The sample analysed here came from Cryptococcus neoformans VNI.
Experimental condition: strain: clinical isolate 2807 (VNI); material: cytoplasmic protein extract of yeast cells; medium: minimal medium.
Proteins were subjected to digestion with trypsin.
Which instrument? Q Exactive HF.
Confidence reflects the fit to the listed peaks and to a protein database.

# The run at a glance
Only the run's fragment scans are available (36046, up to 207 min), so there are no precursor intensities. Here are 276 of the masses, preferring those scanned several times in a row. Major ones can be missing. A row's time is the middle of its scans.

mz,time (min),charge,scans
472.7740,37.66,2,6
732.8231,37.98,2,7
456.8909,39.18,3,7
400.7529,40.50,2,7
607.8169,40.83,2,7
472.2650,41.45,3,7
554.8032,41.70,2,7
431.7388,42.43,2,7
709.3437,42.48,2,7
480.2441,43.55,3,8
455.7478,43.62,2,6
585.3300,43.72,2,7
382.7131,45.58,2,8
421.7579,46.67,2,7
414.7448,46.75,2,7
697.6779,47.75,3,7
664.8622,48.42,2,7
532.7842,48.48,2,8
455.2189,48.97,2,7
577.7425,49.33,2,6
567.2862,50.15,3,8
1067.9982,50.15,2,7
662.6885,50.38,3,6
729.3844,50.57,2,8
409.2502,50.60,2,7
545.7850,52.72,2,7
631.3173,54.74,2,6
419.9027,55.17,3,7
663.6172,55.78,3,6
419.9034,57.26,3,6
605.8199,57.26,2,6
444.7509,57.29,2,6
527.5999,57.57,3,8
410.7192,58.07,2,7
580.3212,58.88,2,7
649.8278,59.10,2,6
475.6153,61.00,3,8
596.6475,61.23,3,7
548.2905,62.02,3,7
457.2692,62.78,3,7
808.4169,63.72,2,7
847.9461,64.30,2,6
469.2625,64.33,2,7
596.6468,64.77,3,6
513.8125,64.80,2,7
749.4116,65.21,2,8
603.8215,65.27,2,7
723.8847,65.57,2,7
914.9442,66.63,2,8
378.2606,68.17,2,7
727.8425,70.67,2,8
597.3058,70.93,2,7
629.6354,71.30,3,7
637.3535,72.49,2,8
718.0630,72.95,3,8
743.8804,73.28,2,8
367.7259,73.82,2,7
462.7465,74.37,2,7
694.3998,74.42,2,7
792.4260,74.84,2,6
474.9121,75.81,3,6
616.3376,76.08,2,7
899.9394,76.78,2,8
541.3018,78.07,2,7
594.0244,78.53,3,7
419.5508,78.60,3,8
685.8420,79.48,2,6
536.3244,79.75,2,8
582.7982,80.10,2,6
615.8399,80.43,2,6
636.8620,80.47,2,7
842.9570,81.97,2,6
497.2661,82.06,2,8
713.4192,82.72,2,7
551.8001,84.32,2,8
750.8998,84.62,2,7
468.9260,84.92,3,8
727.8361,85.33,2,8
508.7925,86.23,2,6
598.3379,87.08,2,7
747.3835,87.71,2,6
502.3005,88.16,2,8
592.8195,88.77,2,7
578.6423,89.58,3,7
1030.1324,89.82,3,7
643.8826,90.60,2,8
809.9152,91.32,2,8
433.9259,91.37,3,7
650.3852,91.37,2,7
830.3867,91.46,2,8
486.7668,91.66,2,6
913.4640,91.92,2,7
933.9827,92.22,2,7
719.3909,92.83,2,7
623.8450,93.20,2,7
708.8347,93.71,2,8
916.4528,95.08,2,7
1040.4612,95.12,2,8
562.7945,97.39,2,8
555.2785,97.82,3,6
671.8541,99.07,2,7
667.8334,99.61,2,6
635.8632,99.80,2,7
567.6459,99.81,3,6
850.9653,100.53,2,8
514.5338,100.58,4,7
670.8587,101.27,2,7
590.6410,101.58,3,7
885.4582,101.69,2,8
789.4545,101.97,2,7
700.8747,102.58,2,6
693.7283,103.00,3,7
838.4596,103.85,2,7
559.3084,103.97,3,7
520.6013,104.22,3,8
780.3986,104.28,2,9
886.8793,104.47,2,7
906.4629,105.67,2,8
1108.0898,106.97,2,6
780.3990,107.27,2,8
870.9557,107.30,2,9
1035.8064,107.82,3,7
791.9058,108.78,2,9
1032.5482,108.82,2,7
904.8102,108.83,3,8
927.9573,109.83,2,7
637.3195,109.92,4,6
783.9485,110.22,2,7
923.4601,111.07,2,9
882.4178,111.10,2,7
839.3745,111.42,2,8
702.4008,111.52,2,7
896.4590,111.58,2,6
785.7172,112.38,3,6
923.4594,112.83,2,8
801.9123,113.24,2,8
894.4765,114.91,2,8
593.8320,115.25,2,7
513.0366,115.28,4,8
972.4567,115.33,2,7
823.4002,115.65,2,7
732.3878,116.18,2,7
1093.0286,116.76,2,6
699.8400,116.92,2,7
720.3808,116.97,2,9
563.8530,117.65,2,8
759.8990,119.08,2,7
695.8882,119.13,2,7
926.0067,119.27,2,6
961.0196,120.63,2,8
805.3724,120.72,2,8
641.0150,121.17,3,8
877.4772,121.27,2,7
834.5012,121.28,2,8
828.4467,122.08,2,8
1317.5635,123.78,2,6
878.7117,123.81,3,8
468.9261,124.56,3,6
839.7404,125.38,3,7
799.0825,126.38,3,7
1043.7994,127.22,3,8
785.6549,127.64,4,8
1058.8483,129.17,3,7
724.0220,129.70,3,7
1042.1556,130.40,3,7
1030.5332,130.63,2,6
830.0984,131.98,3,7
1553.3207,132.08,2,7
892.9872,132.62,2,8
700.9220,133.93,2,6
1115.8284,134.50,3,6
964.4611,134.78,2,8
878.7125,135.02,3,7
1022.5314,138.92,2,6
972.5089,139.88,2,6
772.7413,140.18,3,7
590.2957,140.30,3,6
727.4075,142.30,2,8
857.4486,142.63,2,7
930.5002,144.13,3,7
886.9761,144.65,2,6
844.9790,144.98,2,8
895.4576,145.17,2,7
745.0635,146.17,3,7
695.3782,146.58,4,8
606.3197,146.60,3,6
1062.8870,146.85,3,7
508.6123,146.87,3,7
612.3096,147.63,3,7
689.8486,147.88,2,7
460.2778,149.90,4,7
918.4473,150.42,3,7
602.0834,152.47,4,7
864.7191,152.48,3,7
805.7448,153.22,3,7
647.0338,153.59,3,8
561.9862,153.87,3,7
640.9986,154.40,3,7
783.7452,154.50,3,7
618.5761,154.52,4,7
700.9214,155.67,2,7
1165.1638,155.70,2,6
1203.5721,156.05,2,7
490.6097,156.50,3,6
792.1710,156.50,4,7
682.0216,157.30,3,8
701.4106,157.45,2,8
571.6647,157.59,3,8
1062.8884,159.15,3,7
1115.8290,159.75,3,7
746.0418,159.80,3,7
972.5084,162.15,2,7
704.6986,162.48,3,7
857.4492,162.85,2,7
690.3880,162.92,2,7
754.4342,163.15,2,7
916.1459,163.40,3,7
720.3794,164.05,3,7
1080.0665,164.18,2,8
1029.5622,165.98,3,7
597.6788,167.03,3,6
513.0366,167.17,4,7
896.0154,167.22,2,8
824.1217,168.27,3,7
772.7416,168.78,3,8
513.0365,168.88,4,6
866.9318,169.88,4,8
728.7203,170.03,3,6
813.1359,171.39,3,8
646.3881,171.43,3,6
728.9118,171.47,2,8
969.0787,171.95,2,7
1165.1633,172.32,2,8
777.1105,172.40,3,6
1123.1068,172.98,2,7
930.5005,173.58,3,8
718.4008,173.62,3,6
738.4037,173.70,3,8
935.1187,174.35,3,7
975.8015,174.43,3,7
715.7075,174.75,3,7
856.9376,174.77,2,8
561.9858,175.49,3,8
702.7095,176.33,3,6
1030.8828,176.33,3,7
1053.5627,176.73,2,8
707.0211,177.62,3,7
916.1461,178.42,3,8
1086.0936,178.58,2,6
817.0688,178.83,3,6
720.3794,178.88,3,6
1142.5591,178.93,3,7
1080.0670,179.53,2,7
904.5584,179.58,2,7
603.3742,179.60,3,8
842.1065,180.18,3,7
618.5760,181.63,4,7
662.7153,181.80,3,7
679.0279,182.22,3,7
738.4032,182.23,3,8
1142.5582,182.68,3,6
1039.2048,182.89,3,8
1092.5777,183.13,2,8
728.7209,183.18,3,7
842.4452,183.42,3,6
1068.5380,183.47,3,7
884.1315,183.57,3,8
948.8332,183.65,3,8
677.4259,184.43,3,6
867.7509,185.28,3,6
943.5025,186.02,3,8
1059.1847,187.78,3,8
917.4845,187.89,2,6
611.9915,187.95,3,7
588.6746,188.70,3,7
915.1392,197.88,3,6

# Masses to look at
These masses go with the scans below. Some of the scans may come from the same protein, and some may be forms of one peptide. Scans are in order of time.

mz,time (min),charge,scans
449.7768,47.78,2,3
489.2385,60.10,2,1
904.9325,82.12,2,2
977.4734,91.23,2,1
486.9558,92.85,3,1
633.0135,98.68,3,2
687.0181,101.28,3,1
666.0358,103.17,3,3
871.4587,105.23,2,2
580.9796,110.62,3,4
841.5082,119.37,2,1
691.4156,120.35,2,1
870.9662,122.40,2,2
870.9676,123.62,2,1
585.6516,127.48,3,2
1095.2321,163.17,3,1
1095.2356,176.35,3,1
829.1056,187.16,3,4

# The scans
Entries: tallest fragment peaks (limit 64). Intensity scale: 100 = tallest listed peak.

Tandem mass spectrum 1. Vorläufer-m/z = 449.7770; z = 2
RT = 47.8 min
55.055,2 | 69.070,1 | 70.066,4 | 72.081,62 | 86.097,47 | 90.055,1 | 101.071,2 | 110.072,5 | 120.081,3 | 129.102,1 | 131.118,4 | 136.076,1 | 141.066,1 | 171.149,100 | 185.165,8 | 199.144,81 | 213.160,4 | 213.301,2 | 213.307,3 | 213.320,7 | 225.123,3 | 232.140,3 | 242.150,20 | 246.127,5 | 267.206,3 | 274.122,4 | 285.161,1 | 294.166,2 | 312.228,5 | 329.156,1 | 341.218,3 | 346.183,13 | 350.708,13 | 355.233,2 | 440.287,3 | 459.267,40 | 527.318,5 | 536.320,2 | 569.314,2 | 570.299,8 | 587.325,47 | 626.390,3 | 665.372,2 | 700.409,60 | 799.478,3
Putative peptide: VVIQLNGR (0.99)
Ions assigned: 232.140 y2; 346.183 y3; 459.267 y4; 587.325 y5; 294.166 y5++; 700.409 y6; 350.708 y6++; 799.478 y7; 199.144 b2; 312.228 b3; 440.287 b4; 329.156 y3-NH3; 570.299 y5-NH3; 171.149 a2; 185.165 internal-VI-CO; 213.160 internal-VI; 242.150 internal-IQ; 341.218 internal-VIQ; 355.233 internal-IQL; 72.081 imm. V; 86.097 imm. L/I; 101.071 imm. Q

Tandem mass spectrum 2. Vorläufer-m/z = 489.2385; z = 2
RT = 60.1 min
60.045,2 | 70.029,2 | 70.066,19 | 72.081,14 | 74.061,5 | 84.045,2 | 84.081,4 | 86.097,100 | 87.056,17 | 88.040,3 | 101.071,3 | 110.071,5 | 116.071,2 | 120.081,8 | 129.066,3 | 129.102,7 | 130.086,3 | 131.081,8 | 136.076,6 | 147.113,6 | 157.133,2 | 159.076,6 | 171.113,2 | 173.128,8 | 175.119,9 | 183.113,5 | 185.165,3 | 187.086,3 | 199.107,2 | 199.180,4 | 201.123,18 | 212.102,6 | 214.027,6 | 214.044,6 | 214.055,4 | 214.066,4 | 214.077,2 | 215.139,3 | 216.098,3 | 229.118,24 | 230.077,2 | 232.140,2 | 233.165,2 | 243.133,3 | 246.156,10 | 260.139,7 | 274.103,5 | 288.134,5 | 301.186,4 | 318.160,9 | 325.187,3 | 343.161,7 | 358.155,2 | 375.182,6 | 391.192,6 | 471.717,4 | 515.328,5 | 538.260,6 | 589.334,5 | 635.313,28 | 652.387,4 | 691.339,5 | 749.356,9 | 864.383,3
Putative peptide: LDNPFSER (0.99)
Ions assigned: 175.119 y1; 391.192 y3; 538.260 y4; 635.313 y5; 318.160 y5++; 749.356 y6; 375.182 y6++; 864.383 y7; 229.118 b2; 343.161 b3; 201.123 a2; 212.102 internal-NP; 230.077 internal-DN; 60.045 imm. S; 70.066 imm. P; 84.045 imm. E-H2O; 86.097 imm. L/I; 87.056 imm. N; 88.040 imm. D; 120.081 imm. F

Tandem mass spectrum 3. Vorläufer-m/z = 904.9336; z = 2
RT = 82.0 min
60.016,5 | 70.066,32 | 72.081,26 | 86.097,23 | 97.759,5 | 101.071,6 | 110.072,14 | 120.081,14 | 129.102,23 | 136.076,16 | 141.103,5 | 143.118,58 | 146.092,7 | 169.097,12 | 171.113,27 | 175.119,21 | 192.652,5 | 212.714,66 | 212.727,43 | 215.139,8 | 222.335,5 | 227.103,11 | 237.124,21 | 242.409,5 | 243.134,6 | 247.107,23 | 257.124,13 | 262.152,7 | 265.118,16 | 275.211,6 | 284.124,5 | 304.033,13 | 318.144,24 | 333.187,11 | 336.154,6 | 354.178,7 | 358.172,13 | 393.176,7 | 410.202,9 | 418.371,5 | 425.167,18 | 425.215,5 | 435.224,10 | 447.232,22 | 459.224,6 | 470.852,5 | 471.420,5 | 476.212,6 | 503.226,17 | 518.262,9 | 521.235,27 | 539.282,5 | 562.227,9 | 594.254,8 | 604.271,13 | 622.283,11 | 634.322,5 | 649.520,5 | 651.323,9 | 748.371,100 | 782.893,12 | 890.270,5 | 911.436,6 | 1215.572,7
Putative peptide: YTAGQTYLYPGFNASR (0.99)
Ions assigned: 175.119 y1; 262.152 y2; 333.187 y3; 447.232 y4; 651.323 y6; 748.371 y7; 911.436 y8; 265.118 b2; 336.154 b3; 393.176 b4; 521.235 b5; 622.283 b6; 1215.572 b11; 247.107 b2-H2O; 318.144 b3-H2O; 503.226 b5-H2O; 604.271 b6-H2O; 237.124 a2; 257.124 internal-AGQ; 358.172 internal-TAGQ; 70.066 imm. P; 86.097 imm. L/I; 101.071 imm. Q; 120.081 imm. F; 136.076 imm. Y

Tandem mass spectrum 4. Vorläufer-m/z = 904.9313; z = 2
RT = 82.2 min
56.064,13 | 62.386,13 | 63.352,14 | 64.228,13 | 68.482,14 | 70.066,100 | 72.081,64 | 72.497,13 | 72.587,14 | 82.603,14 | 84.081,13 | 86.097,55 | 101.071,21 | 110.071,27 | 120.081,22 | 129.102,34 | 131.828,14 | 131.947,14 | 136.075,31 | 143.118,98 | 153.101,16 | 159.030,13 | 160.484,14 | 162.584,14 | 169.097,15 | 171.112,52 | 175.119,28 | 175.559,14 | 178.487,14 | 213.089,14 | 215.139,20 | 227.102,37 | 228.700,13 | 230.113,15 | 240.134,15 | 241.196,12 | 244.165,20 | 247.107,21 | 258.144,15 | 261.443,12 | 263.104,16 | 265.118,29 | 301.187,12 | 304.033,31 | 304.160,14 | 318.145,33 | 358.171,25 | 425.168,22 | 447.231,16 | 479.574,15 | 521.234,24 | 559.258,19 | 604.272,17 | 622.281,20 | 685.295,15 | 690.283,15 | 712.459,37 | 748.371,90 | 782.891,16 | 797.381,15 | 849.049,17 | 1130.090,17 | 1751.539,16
The same precursor as scan 3 and at about the same time. The peaks in common include that scan's b2, b5, b6, y1, y4 and y7.
Putative peptide: YTAGQTYLYPGFNASR (0.90)
Ions assigned: 175.119 y1; 447.231 y4; 748.371 y7; 265.118 b2; 521.234 b5; 622.281 b6; 247.107 b2-H2O; 318.145 b3-H2O; 604.272 b6-H2O; 230.113 internal-TAG; 358.171 internal-TAGQ; 70.066 imm. P; 86.097 imm. L/I; 101.071 imm. Q; 120.081 imm. F; 136.075 imm. Y

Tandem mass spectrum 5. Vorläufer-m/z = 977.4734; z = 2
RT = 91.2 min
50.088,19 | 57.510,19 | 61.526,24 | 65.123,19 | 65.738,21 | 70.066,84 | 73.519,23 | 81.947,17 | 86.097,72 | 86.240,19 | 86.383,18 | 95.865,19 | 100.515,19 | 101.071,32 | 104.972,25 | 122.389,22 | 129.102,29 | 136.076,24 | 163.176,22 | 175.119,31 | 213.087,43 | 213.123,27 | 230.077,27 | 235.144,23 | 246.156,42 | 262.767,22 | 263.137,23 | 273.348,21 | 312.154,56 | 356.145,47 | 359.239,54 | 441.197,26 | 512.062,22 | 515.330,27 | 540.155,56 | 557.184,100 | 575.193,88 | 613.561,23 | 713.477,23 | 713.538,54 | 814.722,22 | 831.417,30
Putative peptide: ETDNDPDVPVIEDGVIAR (0.90)
Ions assigned: 175.119 y1; 246.156 y2; 359.239 y3; 515.330 y5; 575.193 b5; 213.087 b2-H2O; 557.184 b5-H2O; 312.154 internal-PDV; 70.066 imm. P; 86.097 imm. L/I

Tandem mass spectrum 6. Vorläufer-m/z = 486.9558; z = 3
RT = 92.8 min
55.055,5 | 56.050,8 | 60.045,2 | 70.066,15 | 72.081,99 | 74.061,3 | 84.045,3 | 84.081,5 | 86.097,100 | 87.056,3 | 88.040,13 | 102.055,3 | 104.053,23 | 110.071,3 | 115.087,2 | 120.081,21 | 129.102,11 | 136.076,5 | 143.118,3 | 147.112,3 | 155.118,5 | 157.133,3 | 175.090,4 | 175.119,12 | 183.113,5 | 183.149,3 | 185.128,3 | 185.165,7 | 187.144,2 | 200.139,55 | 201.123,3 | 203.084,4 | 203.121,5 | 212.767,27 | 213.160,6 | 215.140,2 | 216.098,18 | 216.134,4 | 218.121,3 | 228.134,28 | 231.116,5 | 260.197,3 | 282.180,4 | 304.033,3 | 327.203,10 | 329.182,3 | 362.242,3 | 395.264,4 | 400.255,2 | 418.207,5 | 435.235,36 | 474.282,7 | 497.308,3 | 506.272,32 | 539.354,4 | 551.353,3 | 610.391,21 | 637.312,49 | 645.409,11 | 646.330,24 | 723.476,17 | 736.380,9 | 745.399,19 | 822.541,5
Putative peptide: SKLPLALVMAPYR (0.99)
Ions assigned: 175.119 y1; 435.235 y3; 218.121 y3++; 506.272 y4; 637.312 y5; 736.380 y6; 216.134 b2; 539.354 b5; 610.391 b6; 723.476 b7; 362.242 b7++; 822.541 b8; 418.207 y3-NH3; 60.045 a1; 157.133 internal-LA-CO; 175.090 internal-MA-CO; 185.128 internal-LA; 185.165 internal-LV-CO; 203.084 internal-MA; 203.121 internal-VM-CO; 213.160 internal-LV; 231.116 internal-VM; 282.180 internal-PLA; 395.264 internal-LPLA; 70.066 imm. P; 72.081 imm. V; 84.081 imm. K-NH3; 86.097 imm. L/I; 104.053 imm. M; 136.076 imm. Y

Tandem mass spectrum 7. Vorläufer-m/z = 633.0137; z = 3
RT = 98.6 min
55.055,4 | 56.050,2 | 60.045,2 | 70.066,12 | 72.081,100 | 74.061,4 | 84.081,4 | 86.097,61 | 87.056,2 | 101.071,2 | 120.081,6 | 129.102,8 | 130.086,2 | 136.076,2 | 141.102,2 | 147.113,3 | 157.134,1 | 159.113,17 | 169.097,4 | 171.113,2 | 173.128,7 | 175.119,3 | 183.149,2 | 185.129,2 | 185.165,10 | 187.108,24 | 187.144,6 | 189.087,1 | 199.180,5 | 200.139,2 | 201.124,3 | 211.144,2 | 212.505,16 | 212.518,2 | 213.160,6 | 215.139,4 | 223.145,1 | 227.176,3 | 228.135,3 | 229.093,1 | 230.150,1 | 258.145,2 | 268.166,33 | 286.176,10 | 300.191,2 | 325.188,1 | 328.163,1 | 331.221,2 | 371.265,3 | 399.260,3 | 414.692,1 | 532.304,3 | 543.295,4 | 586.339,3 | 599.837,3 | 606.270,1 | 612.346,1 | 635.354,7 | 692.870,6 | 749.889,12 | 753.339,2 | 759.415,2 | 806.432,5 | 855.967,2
Putative peptide: VSVLNDALNNIVNAERR (0.99)
Ions assigned: 175.119 y1; 331.221 y2; 543.295 y9++; 599.837 y10++; 635.354 y11++; 692.870 y12++; 749.889 y13++; 806.432 y14++; 855.967 y15++; 187.108 b2; 286.176 b3; 399.260 b4; 169.097 b2-H2O; 268.166 b3-H2O; 159.113 a2; 371.265 a4; 157.134 internal-AL-CO; 185.129 internal-AL; 185.165 internal-VL-CO; 200.139 internal-LN-CO; 213.160 internal-VL; 228.135 internal-LN; 229.093 internal-NN; 300.191 internal-SVL; 60.045 imm. S; 72.081 imm. V; 86.097 imm. L/I; 87.056 imm. N

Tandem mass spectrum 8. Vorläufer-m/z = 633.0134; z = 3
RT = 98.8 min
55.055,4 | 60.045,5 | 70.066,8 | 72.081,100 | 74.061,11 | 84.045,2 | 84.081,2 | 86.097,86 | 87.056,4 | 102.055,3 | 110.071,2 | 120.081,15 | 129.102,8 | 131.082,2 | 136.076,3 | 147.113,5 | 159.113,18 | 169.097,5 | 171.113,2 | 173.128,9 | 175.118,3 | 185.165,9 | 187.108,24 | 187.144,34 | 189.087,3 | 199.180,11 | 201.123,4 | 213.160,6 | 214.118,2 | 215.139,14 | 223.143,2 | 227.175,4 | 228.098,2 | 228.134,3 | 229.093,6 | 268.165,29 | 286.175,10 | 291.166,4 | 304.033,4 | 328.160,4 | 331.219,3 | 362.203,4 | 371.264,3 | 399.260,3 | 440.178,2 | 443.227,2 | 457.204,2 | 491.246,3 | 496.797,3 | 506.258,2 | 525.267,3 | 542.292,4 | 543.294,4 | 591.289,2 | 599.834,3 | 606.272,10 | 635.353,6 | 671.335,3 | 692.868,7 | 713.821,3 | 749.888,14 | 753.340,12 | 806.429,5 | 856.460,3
Same precursor as scan 7 and at about the same time. Shared peaks include scan 7's y1, y2, y9++, y10++, y11++, y12++, y13++ and y14++.
Putative peptide: VSVLNDALNNIVNAERR (0.99)
Ions assigned: 175.118 y1; 331.219 y2; 543.294 y9++; 599.834 y10++; 635.353 y11++; 692.868 y12++; 749.888 y13++; 806.429 y14++; 187.108 b2; 286.175 b3; 399.260 b4; 169.097 b2-H2O; 268.165 b3-H2O; 159.113 a2; 371.264 a4; 185.165 internal-VL-CO; 213.160 internal-VL; 214.118 internal-VN; 228.134 internal-LN; 229.093 internal-NN; 60.045 imm. S; 72.081 imm. V; 84.045 imm. E-H2O; 86.097 imm. L/I; 87.056 imm. N; 102.055 imm. E
Probable second peptide in the scan: TLNNVEIGTSLFDEAGSK/3 at m/z 632.32, with 147.113 y1; 215.139 b2; 291.166 y3; 362.203 y4; 443.227 b4; 491.246 y5; 542.292 b5; 606.272 y6; 671.335 b6; 753.340 y7

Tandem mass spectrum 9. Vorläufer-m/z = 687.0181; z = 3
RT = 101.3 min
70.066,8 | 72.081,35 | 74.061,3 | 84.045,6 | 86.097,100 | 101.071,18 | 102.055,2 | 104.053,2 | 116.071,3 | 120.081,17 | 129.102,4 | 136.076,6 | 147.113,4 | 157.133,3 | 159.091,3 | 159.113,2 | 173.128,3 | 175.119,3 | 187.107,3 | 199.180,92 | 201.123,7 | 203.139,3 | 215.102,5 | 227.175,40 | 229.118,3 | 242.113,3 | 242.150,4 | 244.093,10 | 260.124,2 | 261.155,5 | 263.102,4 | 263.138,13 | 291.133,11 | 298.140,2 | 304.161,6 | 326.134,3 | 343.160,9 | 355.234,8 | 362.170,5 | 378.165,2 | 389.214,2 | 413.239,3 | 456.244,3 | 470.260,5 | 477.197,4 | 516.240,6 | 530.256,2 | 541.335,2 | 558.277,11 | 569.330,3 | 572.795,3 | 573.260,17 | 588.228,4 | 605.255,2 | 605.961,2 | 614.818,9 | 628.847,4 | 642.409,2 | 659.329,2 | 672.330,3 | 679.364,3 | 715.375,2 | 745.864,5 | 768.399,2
Putative peptide: LIQDVFDLPSYHELQGGK (0.90)
Ions assigned: 147.113 y1; 74.061 y1++; 261.155 y3; 389.214 y4; 768.399 y7; 558.277 y10++; 614.818 y11++; 672.330 y12++; 745.864 y13++; 227.175 b2; 355.234 b3; 470.260 b4; 569.330 b5; 129.102 y1-H2O; 187.107 y2-NH3; 199.180 a2; 541.335 a5; 201.123 internal-DL-CO; 215.102 internal-DV; 229.118 internal-DL; 242.150 internal-IQ; 244.093 internal-QD; 263.102 internal-FD; 343.160 internal-QDV; 362.170 internal-DVF; 456.244 internal-IQDV; 477.197 internal-DVFD; 70.066 imm. P; 72.081 imm. V; 84.045 imm. E-H2O; 86.097 imm. L/I; 101.071 imm. Q; 102.055 imm. E; 120.081 imm. F; 136.076 imm. Y

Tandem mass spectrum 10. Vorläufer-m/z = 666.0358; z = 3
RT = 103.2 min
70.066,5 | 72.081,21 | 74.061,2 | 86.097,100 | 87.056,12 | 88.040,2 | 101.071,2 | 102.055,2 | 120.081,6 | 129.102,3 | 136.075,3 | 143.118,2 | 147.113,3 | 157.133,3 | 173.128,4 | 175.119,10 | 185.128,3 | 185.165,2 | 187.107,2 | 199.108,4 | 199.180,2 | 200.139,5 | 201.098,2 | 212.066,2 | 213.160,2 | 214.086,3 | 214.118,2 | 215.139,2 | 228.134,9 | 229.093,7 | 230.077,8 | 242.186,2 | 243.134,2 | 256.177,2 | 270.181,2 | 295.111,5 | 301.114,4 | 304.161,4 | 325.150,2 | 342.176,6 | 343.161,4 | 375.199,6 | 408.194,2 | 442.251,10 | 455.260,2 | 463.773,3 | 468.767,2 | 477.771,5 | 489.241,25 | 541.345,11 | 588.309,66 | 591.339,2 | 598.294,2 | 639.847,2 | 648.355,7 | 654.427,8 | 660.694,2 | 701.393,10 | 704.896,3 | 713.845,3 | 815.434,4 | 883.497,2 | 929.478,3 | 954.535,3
Putative peptide: VRVSVLNDALNNIVNAER (0.99)
Ions assigned: 175.119 y1; 304.161 y2; 375.199 y3; 489.241 y4; 588.309 y5; 701.393 y6; 815.434 y7; 929.478 y8; 256.177 b2; 541.345 b5; 654.427 b6; 883.497 b8; 442.251 b8++; 954.535 b9; 477.771 b9++; 591.339 b11++; 648.355 b12++; 704.896 b13++; 120.081 b2-NH3++; 468.767 b9-H2O++; 639.847 b12-NH3++; 157.133 internal-AL-CO; 185.128 internal-AL; 185.165 internal-VL-CO; 187.107 internal-VS; 200.139 internal-LN-CO; 201.098 internal-NN-CO; 213.160 internal-VL; 214.118 internal-VN; 228.134 internal-LN; 229.093 internal-NN; 230.077 internal-ND; 301.114 internal-NDA; 342.176 internal-LNN; 343.161 internal-LND; 455.260 internal-LNNI; 72.081 imm. V; 86.097 imm. L/I; 87.056 imm. N; 88.040 imm. D; 102.055 imm. E

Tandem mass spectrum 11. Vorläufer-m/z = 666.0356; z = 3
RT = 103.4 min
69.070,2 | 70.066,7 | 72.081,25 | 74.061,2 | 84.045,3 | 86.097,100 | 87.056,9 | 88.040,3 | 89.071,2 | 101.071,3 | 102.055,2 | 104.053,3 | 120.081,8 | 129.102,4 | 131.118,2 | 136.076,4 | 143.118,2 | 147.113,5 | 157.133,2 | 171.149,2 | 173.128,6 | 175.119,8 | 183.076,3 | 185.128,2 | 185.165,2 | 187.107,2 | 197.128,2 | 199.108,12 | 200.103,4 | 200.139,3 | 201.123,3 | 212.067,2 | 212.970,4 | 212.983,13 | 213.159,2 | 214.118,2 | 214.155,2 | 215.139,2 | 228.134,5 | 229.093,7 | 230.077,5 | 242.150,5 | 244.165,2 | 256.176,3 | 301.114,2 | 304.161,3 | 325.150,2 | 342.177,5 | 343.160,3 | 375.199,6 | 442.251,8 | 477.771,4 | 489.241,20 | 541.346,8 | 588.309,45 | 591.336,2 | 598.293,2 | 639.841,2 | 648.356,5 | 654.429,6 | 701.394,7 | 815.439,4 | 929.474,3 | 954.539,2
The same precursor as scan 10 and at about the same time. Shared peaks include that scan's y1, y2, y3, y4, y5, y6, y7 and y8.
Putative peptide: VRVSVLNDALNNIVNAER (0.99)
Ions assigned: 175.119 y1; 304.161 y2; 375.199 y3; 489.241 y4; 588.309 y5; 701.394 y6; 815.439 y7; 929.474 y8; 256.176 b2; 541.346 b5; 654.429 b6; 442.251 b8++; 954.539 b9; 477.771 b9++; 591.336 b11++; 648.356 b12++; 120.081 b2-NH3++; 639.841 b12-NH3++; 157.133 internal-AL-CO; 185.128 internal-AL; 185.165 internal-VL-CO; 187.107 internal-VS; 200.139 internal-LN-CO; 213.159 internal-VL; 214.118 internal-VN; 228.134 internal-LN; 229.093 internal-NN; 230.077 internal-ND; 301.114 internal-NDA; 342.177 internal-LNN; 343.160 internal-LND; 72.081 imm. V; 84.045 imm. E-H2O; 86.097 imm. L/I; 87.056 imm. N; 88.040 imm. D; 102.055 imm. E

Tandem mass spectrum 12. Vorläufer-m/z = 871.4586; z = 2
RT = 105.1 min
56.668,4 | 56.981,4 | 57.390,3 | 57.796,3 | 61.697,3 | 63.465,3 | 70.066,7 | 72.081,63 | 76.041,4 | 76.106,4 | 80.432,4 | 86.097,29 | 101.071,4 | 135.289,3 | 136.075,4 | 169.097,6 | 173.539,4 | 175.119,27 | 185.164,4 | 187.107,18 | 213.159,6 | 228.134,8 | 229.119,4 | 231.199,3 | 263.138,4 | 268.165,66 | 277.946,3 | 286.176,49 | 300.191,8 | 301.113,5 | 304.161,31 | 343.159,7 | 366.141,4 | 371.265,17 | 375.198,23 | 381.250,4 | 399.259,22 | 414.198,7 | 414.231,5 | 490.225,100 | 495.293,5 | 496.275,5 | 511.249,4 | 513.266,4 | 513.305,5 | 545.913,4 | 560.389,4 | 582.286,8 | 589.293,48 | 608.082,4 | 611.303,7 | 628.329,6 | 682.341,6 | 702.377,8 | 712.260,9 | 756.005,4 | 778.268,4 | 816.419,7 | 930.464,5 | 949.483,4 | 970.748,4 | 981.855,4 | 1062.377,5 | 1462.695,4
Against scan 8, this peptide measures about 155.12 Da lighter. The peaks in common include that scan's b2, b3, b4 and y1.
Putative peptide: VSVLNDALNNIVN(+0.98)AER (0.99)
Ions assigned: 175.119 y1; 304.161 y2; 375.198 y3; 490.225 y4; 589.293 y5; 702.377 y6; 816.419 y7; 930.464 y8; 187.107 b2; 286.176 b3; 399.259 b4; 513.305 b5; 628.329 b6; 513.266 y9-H2O++; 169.097 b2-H2O; 268.165 b3-H2O; 381.250 b4-H2O; 495.293 b5-H2O; 496.275 b5-NH3; 611.303 b6-NH3; 682.341 b7-NH3; 371.265 a4; 185.164 internal-VL-CO; 213.159 internal-VL; 228.134 internal-LN; 300.191 internal-SVL; 301.113 internal-NDA; 343.159 internal-LND; 414.198 internal-LNDA; 414.231 internal-SVLN; 72.081 imm. V; 86.097 imm. L/I

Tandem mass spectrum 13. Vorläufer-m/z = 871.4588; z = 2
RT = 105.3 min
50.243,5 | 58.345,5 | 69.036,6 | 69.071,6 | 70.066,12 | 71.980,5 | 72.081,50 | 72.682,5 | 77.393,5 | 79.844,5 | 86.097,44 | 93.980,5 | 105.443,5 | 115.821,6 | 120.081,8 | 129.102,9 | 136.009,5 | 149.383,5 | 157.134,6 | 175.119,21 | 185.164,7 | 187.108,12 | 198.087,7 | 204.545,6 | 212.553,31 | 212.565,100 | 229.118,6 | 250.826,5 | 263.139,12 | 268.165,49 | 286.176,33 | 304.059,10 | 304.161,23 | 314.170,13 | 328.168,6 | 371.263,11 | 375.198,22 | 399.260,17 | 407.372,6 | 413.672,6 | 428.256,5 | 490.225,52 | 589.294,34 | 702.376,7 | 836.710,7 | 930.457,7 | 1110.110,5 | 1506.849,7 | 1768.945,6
Same precursor as scan 12 and at about the same time. Shared peaks include that scan's b4, y1, y2, y3, y4, y5, y6 and y8.
Putative peptide: VSVLNDALNNIVN(+0.98)AER (0.99)
Ions assigned: 175.119 y1; 304.161 y2; 375.198 y3; 490.225 y4; 589.294 y5; 702.376 y6; 930.457 y8; 187.108 b2; 286.176 b3; 399.260 b4; 268.165 b3-H2O; 371.263 a4; 72.081 imm. V; 86.097 imm. L/I

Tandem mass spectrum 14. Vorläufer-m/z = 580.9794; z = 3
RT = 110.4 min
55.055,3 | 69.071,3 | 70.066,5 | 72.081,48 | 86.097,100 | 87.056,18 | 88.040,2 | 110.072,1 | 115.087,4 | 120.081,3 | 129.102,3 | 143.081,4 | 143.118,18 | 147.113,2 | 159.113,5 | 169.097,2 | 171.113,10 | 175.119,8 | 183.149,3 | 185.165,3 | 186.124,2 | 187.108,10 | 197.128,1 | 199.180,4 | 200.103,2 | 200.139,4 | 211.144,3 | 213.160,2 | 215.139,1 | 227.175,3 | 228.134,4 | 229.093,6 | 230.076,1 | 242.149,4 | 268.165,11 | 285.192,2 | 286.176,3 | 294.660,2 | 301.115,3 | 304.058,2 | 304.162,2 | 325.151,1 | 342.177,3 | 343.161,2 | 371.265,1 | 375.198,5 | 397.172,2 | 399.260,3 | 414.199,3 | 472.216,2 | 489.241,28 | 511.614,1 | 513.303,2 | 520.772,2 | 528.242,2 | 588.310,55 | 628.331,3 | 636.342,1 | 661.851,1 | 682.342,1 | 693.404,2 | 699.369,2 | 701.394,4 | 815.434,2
Against scan 12, the neutral mass is about 0.99 Da lighter. Recurring here: that scan's b2, b3, b4, b5, b6, y1, y2 and y3. Shifted by that mass: that scan's y4 to 489.241, y5 to 588.310, y6 to 701.394, y7 to 815.434.
Putative peptide: VSVLNDALNNIVNAER (0.99)
Ions assigned: 175.119 y1; 304.162 y2; 375.198 y3; 489.241 y4; 588.310 y5; 294.660 y5++; 701.394 y6; 815.434 y7; 187.108 b2; 286.176 b3; 399.260 b4; 513.303 b5; 628.331 b6; 699.369 b7; 472.216 y4-NH3; 169.097 b2-H2O; 268.165 b3-H2O; 682.342 b7-NH3; 159.113 a2; 371.265 a4; 185.165 internal-VL-CO; 200.139 internal-LN-CO; 213.160 internal-VL; 228.134 internal-LN; 229.093 internal-NN; 230.076 internal-ND; 301.115 internal-NDA; 342.177 internal-LNN; 343.161 internal-LND; 414.199 internal-LNDA; 72.081 imm. V; 86.097 imm. L/I; 87.056 imm. N; 88.040 imm. D

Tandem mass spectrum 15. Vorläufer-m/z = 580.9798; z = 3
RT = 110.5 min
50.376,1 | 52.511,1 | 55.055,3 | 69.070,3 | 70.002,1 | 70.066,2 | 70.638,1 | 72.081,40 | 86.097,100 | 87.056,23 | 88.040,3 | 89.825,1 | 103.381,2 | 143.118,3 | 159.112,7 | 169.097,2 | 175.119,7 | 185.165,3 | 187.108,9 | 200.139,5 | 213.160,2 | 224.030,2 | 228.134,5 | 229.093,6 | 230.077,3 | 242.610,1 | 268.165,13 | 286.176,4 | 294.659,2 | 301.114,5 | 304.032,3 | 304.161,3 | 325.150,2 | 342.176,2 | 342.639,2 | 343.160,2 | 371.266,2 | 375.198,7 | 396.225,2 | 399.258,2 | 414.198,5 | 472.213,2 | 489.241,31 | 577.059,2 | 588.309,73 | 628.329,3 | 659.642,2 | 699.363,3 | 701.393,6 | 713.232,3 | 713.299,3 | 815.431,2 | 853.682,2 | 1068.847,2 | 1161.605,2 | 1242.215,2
Same precursor as scan 14 and at about the same time. Shared peaks include that scan's y1, y2, y3, y4, y5, y5++, y6 and y7.
Putative peptide: VSVLNDALNNIVNAER (0.99)
Ions assigned: 175.119 y1; 304.161 y2; 375.198 y3; 489.241 y4; 588.309 y5; 294.659 y5++; 701.393 y6; 815.431 y7; 187.108 b2; 286.176 b3; 399.258 b4; 628.329 b6; 699.363 b7; 472.213 y4-NH3; 169.097 b2-H2O; 268.165 b3-H2O; 159.112 a2; 371.266 a4; 185.165 internal-VL-CO; 200.139 internal-LN-CO; 213.160 internal-VL; 228.134 internal-LN; 229.093 internal-NN; 230.077 internal-ND; 301.114 internal-NDA; 342.176 internal-LNN; 343.160 internal-LND; 414.198 internal-LNDA; 72.081 imm. V; 86.097 imm. L/I; 87.056 imm. N; 88.040 imm. D

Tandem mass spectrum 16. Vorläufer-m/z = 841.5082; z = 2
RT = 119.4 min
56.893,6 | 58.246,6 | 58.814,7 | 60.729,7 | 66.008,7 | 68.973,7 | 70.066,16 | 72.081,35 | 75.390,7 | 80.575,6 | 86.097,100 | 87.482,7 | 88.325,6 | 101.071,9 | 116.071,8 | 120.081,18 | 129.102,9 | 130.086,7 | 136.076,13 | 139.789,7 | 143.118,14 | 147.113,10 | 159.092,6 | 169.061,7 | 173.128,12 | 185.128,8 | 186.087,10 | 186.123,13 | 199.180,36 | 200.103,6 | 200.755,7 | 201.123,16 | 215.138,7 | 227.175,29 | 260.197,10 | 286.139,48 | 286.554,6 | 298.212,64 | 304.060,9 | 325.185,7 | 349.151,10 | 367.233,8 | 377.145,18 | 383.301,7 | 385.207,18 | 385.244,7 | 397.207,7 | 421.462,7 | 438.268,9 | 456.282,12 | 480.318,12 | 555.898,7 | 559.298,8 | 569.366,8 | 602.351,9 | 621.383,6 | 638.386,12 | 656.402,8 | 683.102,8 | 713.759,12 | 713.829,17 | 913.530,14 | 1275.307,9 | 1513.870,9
Putative peptide: IIALSASLPTIGEGVLK (0.98)
Ions assigned: 147.113 y1; 260.197 y2; 602.351 y6; 913.530 y9; 227.175 b2; 298.212 b3; 569.366 b6; 656.402 b7; 129.102 y1-H2O; 130.086 y1-NH3; 480.318 b5-H2O; 638.386 b7-H2O; 199.180 a2; 173.128 internal-LS-CO; 185.128 internal-IA; 201.123 internal-LS; 215.138 internal-TI; 286.139 internal-EGV; 385.244 internal-IALS; 70.066 imm. P; 72.081 imm. V; 86.097 imm. L/I

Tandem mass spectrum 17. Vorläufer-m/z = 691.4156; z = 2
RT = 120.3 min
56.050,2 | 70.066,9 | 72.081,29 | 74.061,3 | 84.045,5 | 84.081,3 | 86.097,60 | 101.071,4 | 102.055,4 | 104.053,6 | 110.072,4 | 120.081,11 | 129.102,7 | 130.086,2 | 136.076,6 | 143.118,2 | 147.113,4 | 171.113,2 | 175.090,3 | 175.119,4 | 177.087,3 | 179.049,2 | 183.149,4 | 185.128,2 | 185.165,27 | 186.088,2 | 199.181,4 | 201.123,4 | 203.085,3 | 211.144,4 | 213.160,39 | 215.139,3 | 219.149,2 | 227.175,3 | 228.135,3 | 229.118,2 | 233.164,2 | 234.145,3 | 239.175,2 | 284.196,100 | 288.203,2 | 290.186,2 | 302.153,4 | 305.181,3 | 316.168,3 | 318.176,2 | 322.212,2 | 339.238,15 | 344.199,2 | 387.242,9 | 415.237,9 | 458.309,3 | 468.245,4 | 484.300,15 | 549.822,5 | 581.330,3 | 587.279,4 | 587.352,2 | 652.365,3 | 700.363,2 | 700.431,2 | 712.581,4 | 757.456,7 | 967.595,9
Putative peptide: VLAMPIGLEAVIR (0.99)
Ions assigned: 175.119 y1; 288.203 y2; 458.309 y4; 587.352 y5; 700.431 y6; 757.456 y7; 967.595 y9; 484.300 y9++; 549.822 y10++; 213.160 b2; 284.196 b3; 415.237 b4; 185.165 a2; 387.242 a4; 143.118 internal-IG-CO; 171.113 internal-IG; 175.090 internal-AM-CO; 183.149 internal-PI-CO; 185.128 internal-LA; 203.085 internal-AM; 211.144 internal-PI; 316.168 internal-LAM; 581.330 internal-PIGLEA; 70.066 imm. P; 72.081 imm. V; 84.045 imm. E-H2O; 86.097 imm. L/I; 102.055 imm. E; 104.053 imm. M

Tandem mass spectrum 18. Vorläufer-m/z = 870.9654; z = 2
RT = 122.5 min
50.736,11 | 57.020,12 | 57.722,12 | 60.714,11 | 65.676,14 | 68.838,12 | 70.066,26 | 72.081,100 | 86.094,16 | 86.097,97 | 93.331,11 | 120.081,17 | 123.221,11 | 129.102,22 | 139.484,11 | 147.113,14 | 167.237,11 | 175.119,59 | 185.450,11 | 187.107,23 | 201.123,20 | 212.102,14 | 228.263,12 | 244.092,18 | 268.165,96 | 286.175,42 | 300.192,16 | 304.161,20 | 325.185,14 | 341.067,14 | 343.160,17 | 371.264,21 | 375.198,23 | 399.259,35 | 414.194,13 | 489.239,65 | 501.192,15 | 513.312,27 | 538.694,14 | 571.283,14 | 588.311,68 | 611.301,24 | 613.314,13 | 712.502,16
Same neutral mass as scan 14, at another charge, but 12 min later. The peaks in common include that scan's b2, b3, b4, y1, y2, y3, y4 and y5.
Putative peptide: VSVLNDALNNIVNAER (0.99)
Ions assigned: 175.119 y1; 304.161 y2; 375.198 y3; 489.239 y4; 588.311 y5; 187.107 b2; 286.175 b3; 399.259 b4; 571.283 y5-NH3; 268.165 b3-H2O; 611.301 b6-NH3; 371.264 a4; 300.192 internal-SVL; 343.160 internal-LND; 414.194 internal-LNDA; 72.081 imm. V; 86.097 imm. L/I

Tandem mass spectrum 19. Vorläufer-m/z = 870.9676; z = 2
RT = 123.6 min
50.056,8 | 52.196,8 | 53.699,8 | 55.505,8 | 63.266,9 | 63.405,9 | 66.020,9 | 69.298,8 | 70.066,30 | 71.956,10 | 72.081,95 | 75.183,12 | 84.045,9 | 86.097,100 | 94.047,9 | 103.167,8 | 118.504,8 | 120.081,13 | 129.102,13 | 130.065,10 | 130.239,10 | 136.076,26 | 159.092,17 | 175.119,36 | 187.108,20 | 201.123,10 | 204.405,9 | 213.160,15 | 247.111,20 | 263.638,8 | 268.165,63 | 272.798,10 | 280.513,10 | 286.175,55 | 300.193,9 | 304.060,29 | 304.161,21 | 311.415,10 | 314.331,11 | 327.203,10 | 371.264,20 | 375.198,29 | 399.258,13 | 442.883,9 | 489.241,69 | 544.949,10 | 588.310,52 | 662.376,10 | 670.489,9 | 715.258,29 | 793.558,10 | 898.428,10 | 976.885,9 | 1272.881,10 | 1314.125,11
Same neutral mass as scan 15, in a different charge state, but 13 min later. The peaks in common include that scan's b2, b3, b4, y1, y2, y3, y4 and y5.
Putative peptide: VSVLNDALNNIVNAER (0.99)
Ions assigned: 175.119 y1; 304.161 y2; 375.198 y3; 489.241 y4; 588.310 y5; 187.108 b2; 286.175 b3; 399.258 b4; 268.165 b3-H2O; 371.264 a4; 213.160 internal-VL; 300.193 internal-SVL; 327.203 internal-VLN; 72.081 imm. V; 84.045 imm. E-H2O; 86.097 imm. L/I

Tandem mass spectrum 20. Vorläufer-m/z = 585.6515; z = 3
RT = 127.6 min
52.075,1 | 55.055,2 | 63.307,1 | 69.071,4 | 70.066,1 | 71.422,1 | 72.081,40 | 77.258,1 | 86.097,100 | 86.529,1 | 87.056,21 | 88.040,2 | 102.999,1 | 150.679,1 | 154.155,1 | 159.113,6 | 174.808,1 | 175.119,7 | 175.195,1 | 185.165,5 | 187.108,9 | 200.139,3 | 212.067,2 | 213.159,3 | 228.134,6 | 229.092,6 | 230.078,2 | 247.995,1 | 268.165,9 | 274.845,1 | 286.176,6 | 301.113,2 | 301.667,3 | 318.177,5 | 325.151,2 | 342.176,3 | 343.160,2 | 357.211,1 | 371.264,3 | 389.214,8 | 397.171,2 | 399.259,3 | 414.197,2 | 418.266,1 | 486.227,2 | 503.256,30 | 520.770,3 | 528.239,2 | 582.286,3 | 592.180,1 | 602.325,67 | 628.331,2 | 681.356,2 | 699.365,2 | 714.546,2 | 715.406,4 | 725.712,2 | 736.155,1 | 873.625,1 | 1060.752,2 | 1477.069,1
Against scan 19, this peptide measures about 14.01 Da heavier. Recurring here: that scan's b2, b3, b4 and y1. Moved by the same mass: scan 19's y2 to 318.177, y3 to 389.214, y4 to 503.256, y5 to 602.325.
Putative peptide: VSVLNDALNNIVNAE(+14.02)R (0.90)
Ions assigned: 175.119 y1; 318.177 y2; 389.214 y3; 503.256 y4; 602.325 y5; 301.667 y5++; 715.406 y6; 187.108 b2; 286.176 b3; 399.259 b4; 628.331 b6; 699.365 b7; 486.227 y4-NH3; 268.165 b3-H2O; 681.356 b7-H2O; 159.113 a2; 371.264 a4; 185.165 internal-VL-CO; 200.139 internal-LN-CO; 213.159 internal-VL; 228.134 internal-LN; 229.092 internal-NN; 230.078 internal-ND; 301.113 internal-NDA; 342.176 internal-LNN; 343.160 internal-LND; 414.197 internal-LNDA; 72.081 imm. V; 86.097 imm. L/I; 87.056 imm. N; 88.040 imm. D

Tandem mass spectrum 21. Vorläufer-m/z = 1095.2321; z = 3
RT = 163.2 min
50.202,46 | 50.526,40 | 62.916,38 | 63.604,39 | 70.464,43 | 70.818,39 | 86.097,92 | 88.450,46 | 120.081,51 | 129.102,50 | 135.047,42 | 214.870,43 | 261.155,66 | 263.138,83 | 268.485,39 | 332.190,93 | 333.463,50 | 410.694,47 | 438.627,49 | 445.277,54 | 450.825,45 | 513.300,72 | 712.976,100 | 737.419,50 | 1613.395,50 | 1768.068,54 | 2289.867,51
Putative peptide: VITQAMPTTDSIAELYTSADQIALAAYLANK (0.60)
Ions assigned: 261.155 y2; 332.190 y3; 445.277 y4; 513.300 b5; 129.102 y1-H2O; 86.097 imm. L/I

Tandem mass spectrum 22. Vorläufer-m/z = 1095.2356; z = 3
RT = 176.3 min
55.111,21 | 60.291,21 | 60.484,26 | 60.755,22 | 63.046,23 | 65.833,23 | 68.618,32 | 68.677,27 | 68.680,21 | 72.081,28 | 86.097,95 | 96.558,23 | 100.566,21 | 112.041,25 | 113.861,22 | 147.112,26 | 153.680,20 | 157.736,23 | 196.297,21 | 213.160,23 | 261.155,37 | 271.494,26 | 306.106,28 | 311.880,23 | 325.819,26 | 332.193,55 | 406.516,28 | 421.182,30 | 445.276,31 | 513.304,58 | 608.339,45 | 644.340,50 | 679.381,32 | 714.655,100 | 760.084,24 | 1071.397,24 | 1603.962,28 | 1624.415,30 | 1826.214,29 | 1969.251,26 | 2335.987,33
Putative peptide: VITQAMPTTDSIAELYTSADQIALAAYLANK (0.90)
Ions assigned: 147.112 y1; 261.155 y2; 332.193 y3; 445.276 y4; 608.339 y5; 679.381 y6; 213.160 b2; 513.304 b5; 644.340 b6; 72.081 imm. V; 86.097 imm. L/I

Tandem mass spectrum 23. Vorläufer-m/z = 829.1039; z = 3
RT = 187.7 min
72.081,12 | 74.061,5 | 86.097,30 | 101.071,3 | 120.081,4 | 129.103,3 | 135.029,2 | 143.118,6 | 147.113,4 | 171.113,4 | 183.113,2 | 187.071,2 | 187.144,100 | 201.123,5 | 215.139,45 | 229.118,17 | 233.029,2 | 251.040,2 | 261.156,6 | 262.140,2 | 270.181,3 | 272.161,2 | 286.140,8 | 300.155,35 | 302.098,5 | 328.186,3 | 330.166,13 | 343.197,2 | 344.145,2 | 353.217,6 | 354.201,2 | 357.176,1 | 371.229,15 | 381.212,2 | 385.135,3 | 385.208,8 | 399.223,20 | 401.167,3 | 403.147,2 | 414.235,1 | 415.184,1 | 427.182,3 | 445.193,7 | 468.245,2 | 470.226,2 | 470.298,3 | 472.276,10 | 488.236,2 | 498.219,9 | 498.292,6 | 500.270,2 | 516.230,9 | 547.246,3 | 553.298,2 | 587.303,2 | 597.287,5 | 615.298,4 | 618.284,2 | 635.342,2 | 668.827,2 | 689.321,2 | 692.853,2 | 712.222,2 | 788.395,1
Putative peptide: no reliable match
Several fragments fit a peptide of similar m/z: TLDDAVDAAVEAGLHFAVAAGNDNK/3 at m/z 828.74, with 147.113 y1; 215.139 b2; 261.156 y2; 330.166 b3; 445.193 b4; 516.230 b5; 547.246 y5; 615.298 b6; 618.284 y6; 689.321 y7

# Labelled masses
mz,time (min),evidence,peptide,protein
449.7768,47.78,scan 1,VVIQLNGR,Small subunit ribosomal protein S22-A (J9VXK6)
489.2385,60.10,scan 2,LDNPFSER,Protein transporter SEC24 (J9VG05)
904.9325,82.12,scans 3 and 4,YTAGQTYLYPGFNASR,Protein transporter SEC24 (J9VG05)
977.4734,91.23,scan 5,ETDNDPDVPVIEDGVIAR,Protein transporter SEC24 (J9VG05)
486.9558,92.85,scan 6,SKLPLALVMAPYR,Protein transporter SEC24 (J9VG05)
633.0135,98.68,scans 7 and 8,VSVLNDALNNIVNAERR,Small subunit ribosomal protein S22-A (J9VXK6)
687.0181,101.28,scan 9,LIQDVFDLPSYHELQGGK,Protein transporter SEC24 (J9VG05)
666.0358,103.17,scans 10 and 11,VRVSVLNDALNNIVNAER,Small subunit ribosomal protein S22-A (J9VXK6)
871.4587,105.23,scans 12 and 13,VSVLNDALNNIVN(+0.98)AER,Small subunit ribosomal protein S22-A (J9VXK6)
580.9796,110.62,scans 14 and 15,VSVLNDALNNIVNAER,Small subunit ribosomal protein S22-A (J9VXK6)
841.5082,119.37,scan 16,IIALSASLPTIGEGVLK,Protein transporter SEC24 (J9VG05)
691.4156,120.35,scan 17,VLAMPIGLEAVIR,Protein transporter SEC24 (J9VG05)
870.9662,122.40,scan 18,VSVLNDALNNIVNAER,Small subunit ribosomal protein S22-A (J9VXK6)
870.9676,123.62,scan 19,VSVLNDALNNIVNAER,Small subunit ribosomal protein S22-A (J9VXK6)
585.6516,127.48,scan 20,VSVLNDALNNIVNAE(+14.02)R,Small subunit ribosomal protein S22-A (J9VXK6)
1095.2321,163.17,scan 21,VITQAMPTTDSIAELYTSADQIALAAYLANK (uncertain),"Protein transporter SEC24 (J9VG05), if the peptide is right"
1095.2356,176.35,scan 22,VITQAMPTTDSIAELYTSADQIALAAYLANK,Protein transporter SEC24 (J9VG05)
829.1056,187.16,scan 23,unlabelled,-

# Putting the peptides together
- Scans 1, 7, 8, 10, 11, 12, 13, 14, 15, 18, 19 and 20: 4 peptides of Small subunit ribosomal protein S22-A (CNAG_01951, J9VXK6). These scans cover residues 2-20 and 61-68 of its 130 residues.
- Scans 2, 3, 4, 5, 6, 9, 16, 17 and 22: 8 peptides of Protein transporter SEC24 (CNAG_06773, J9VG05). These scans cover residues 225-237, 241-258, 464-480, 539-554, 568-580, 649-679, 841-858 and 864-871 of its 935 residues. Scan 21 may belong here too.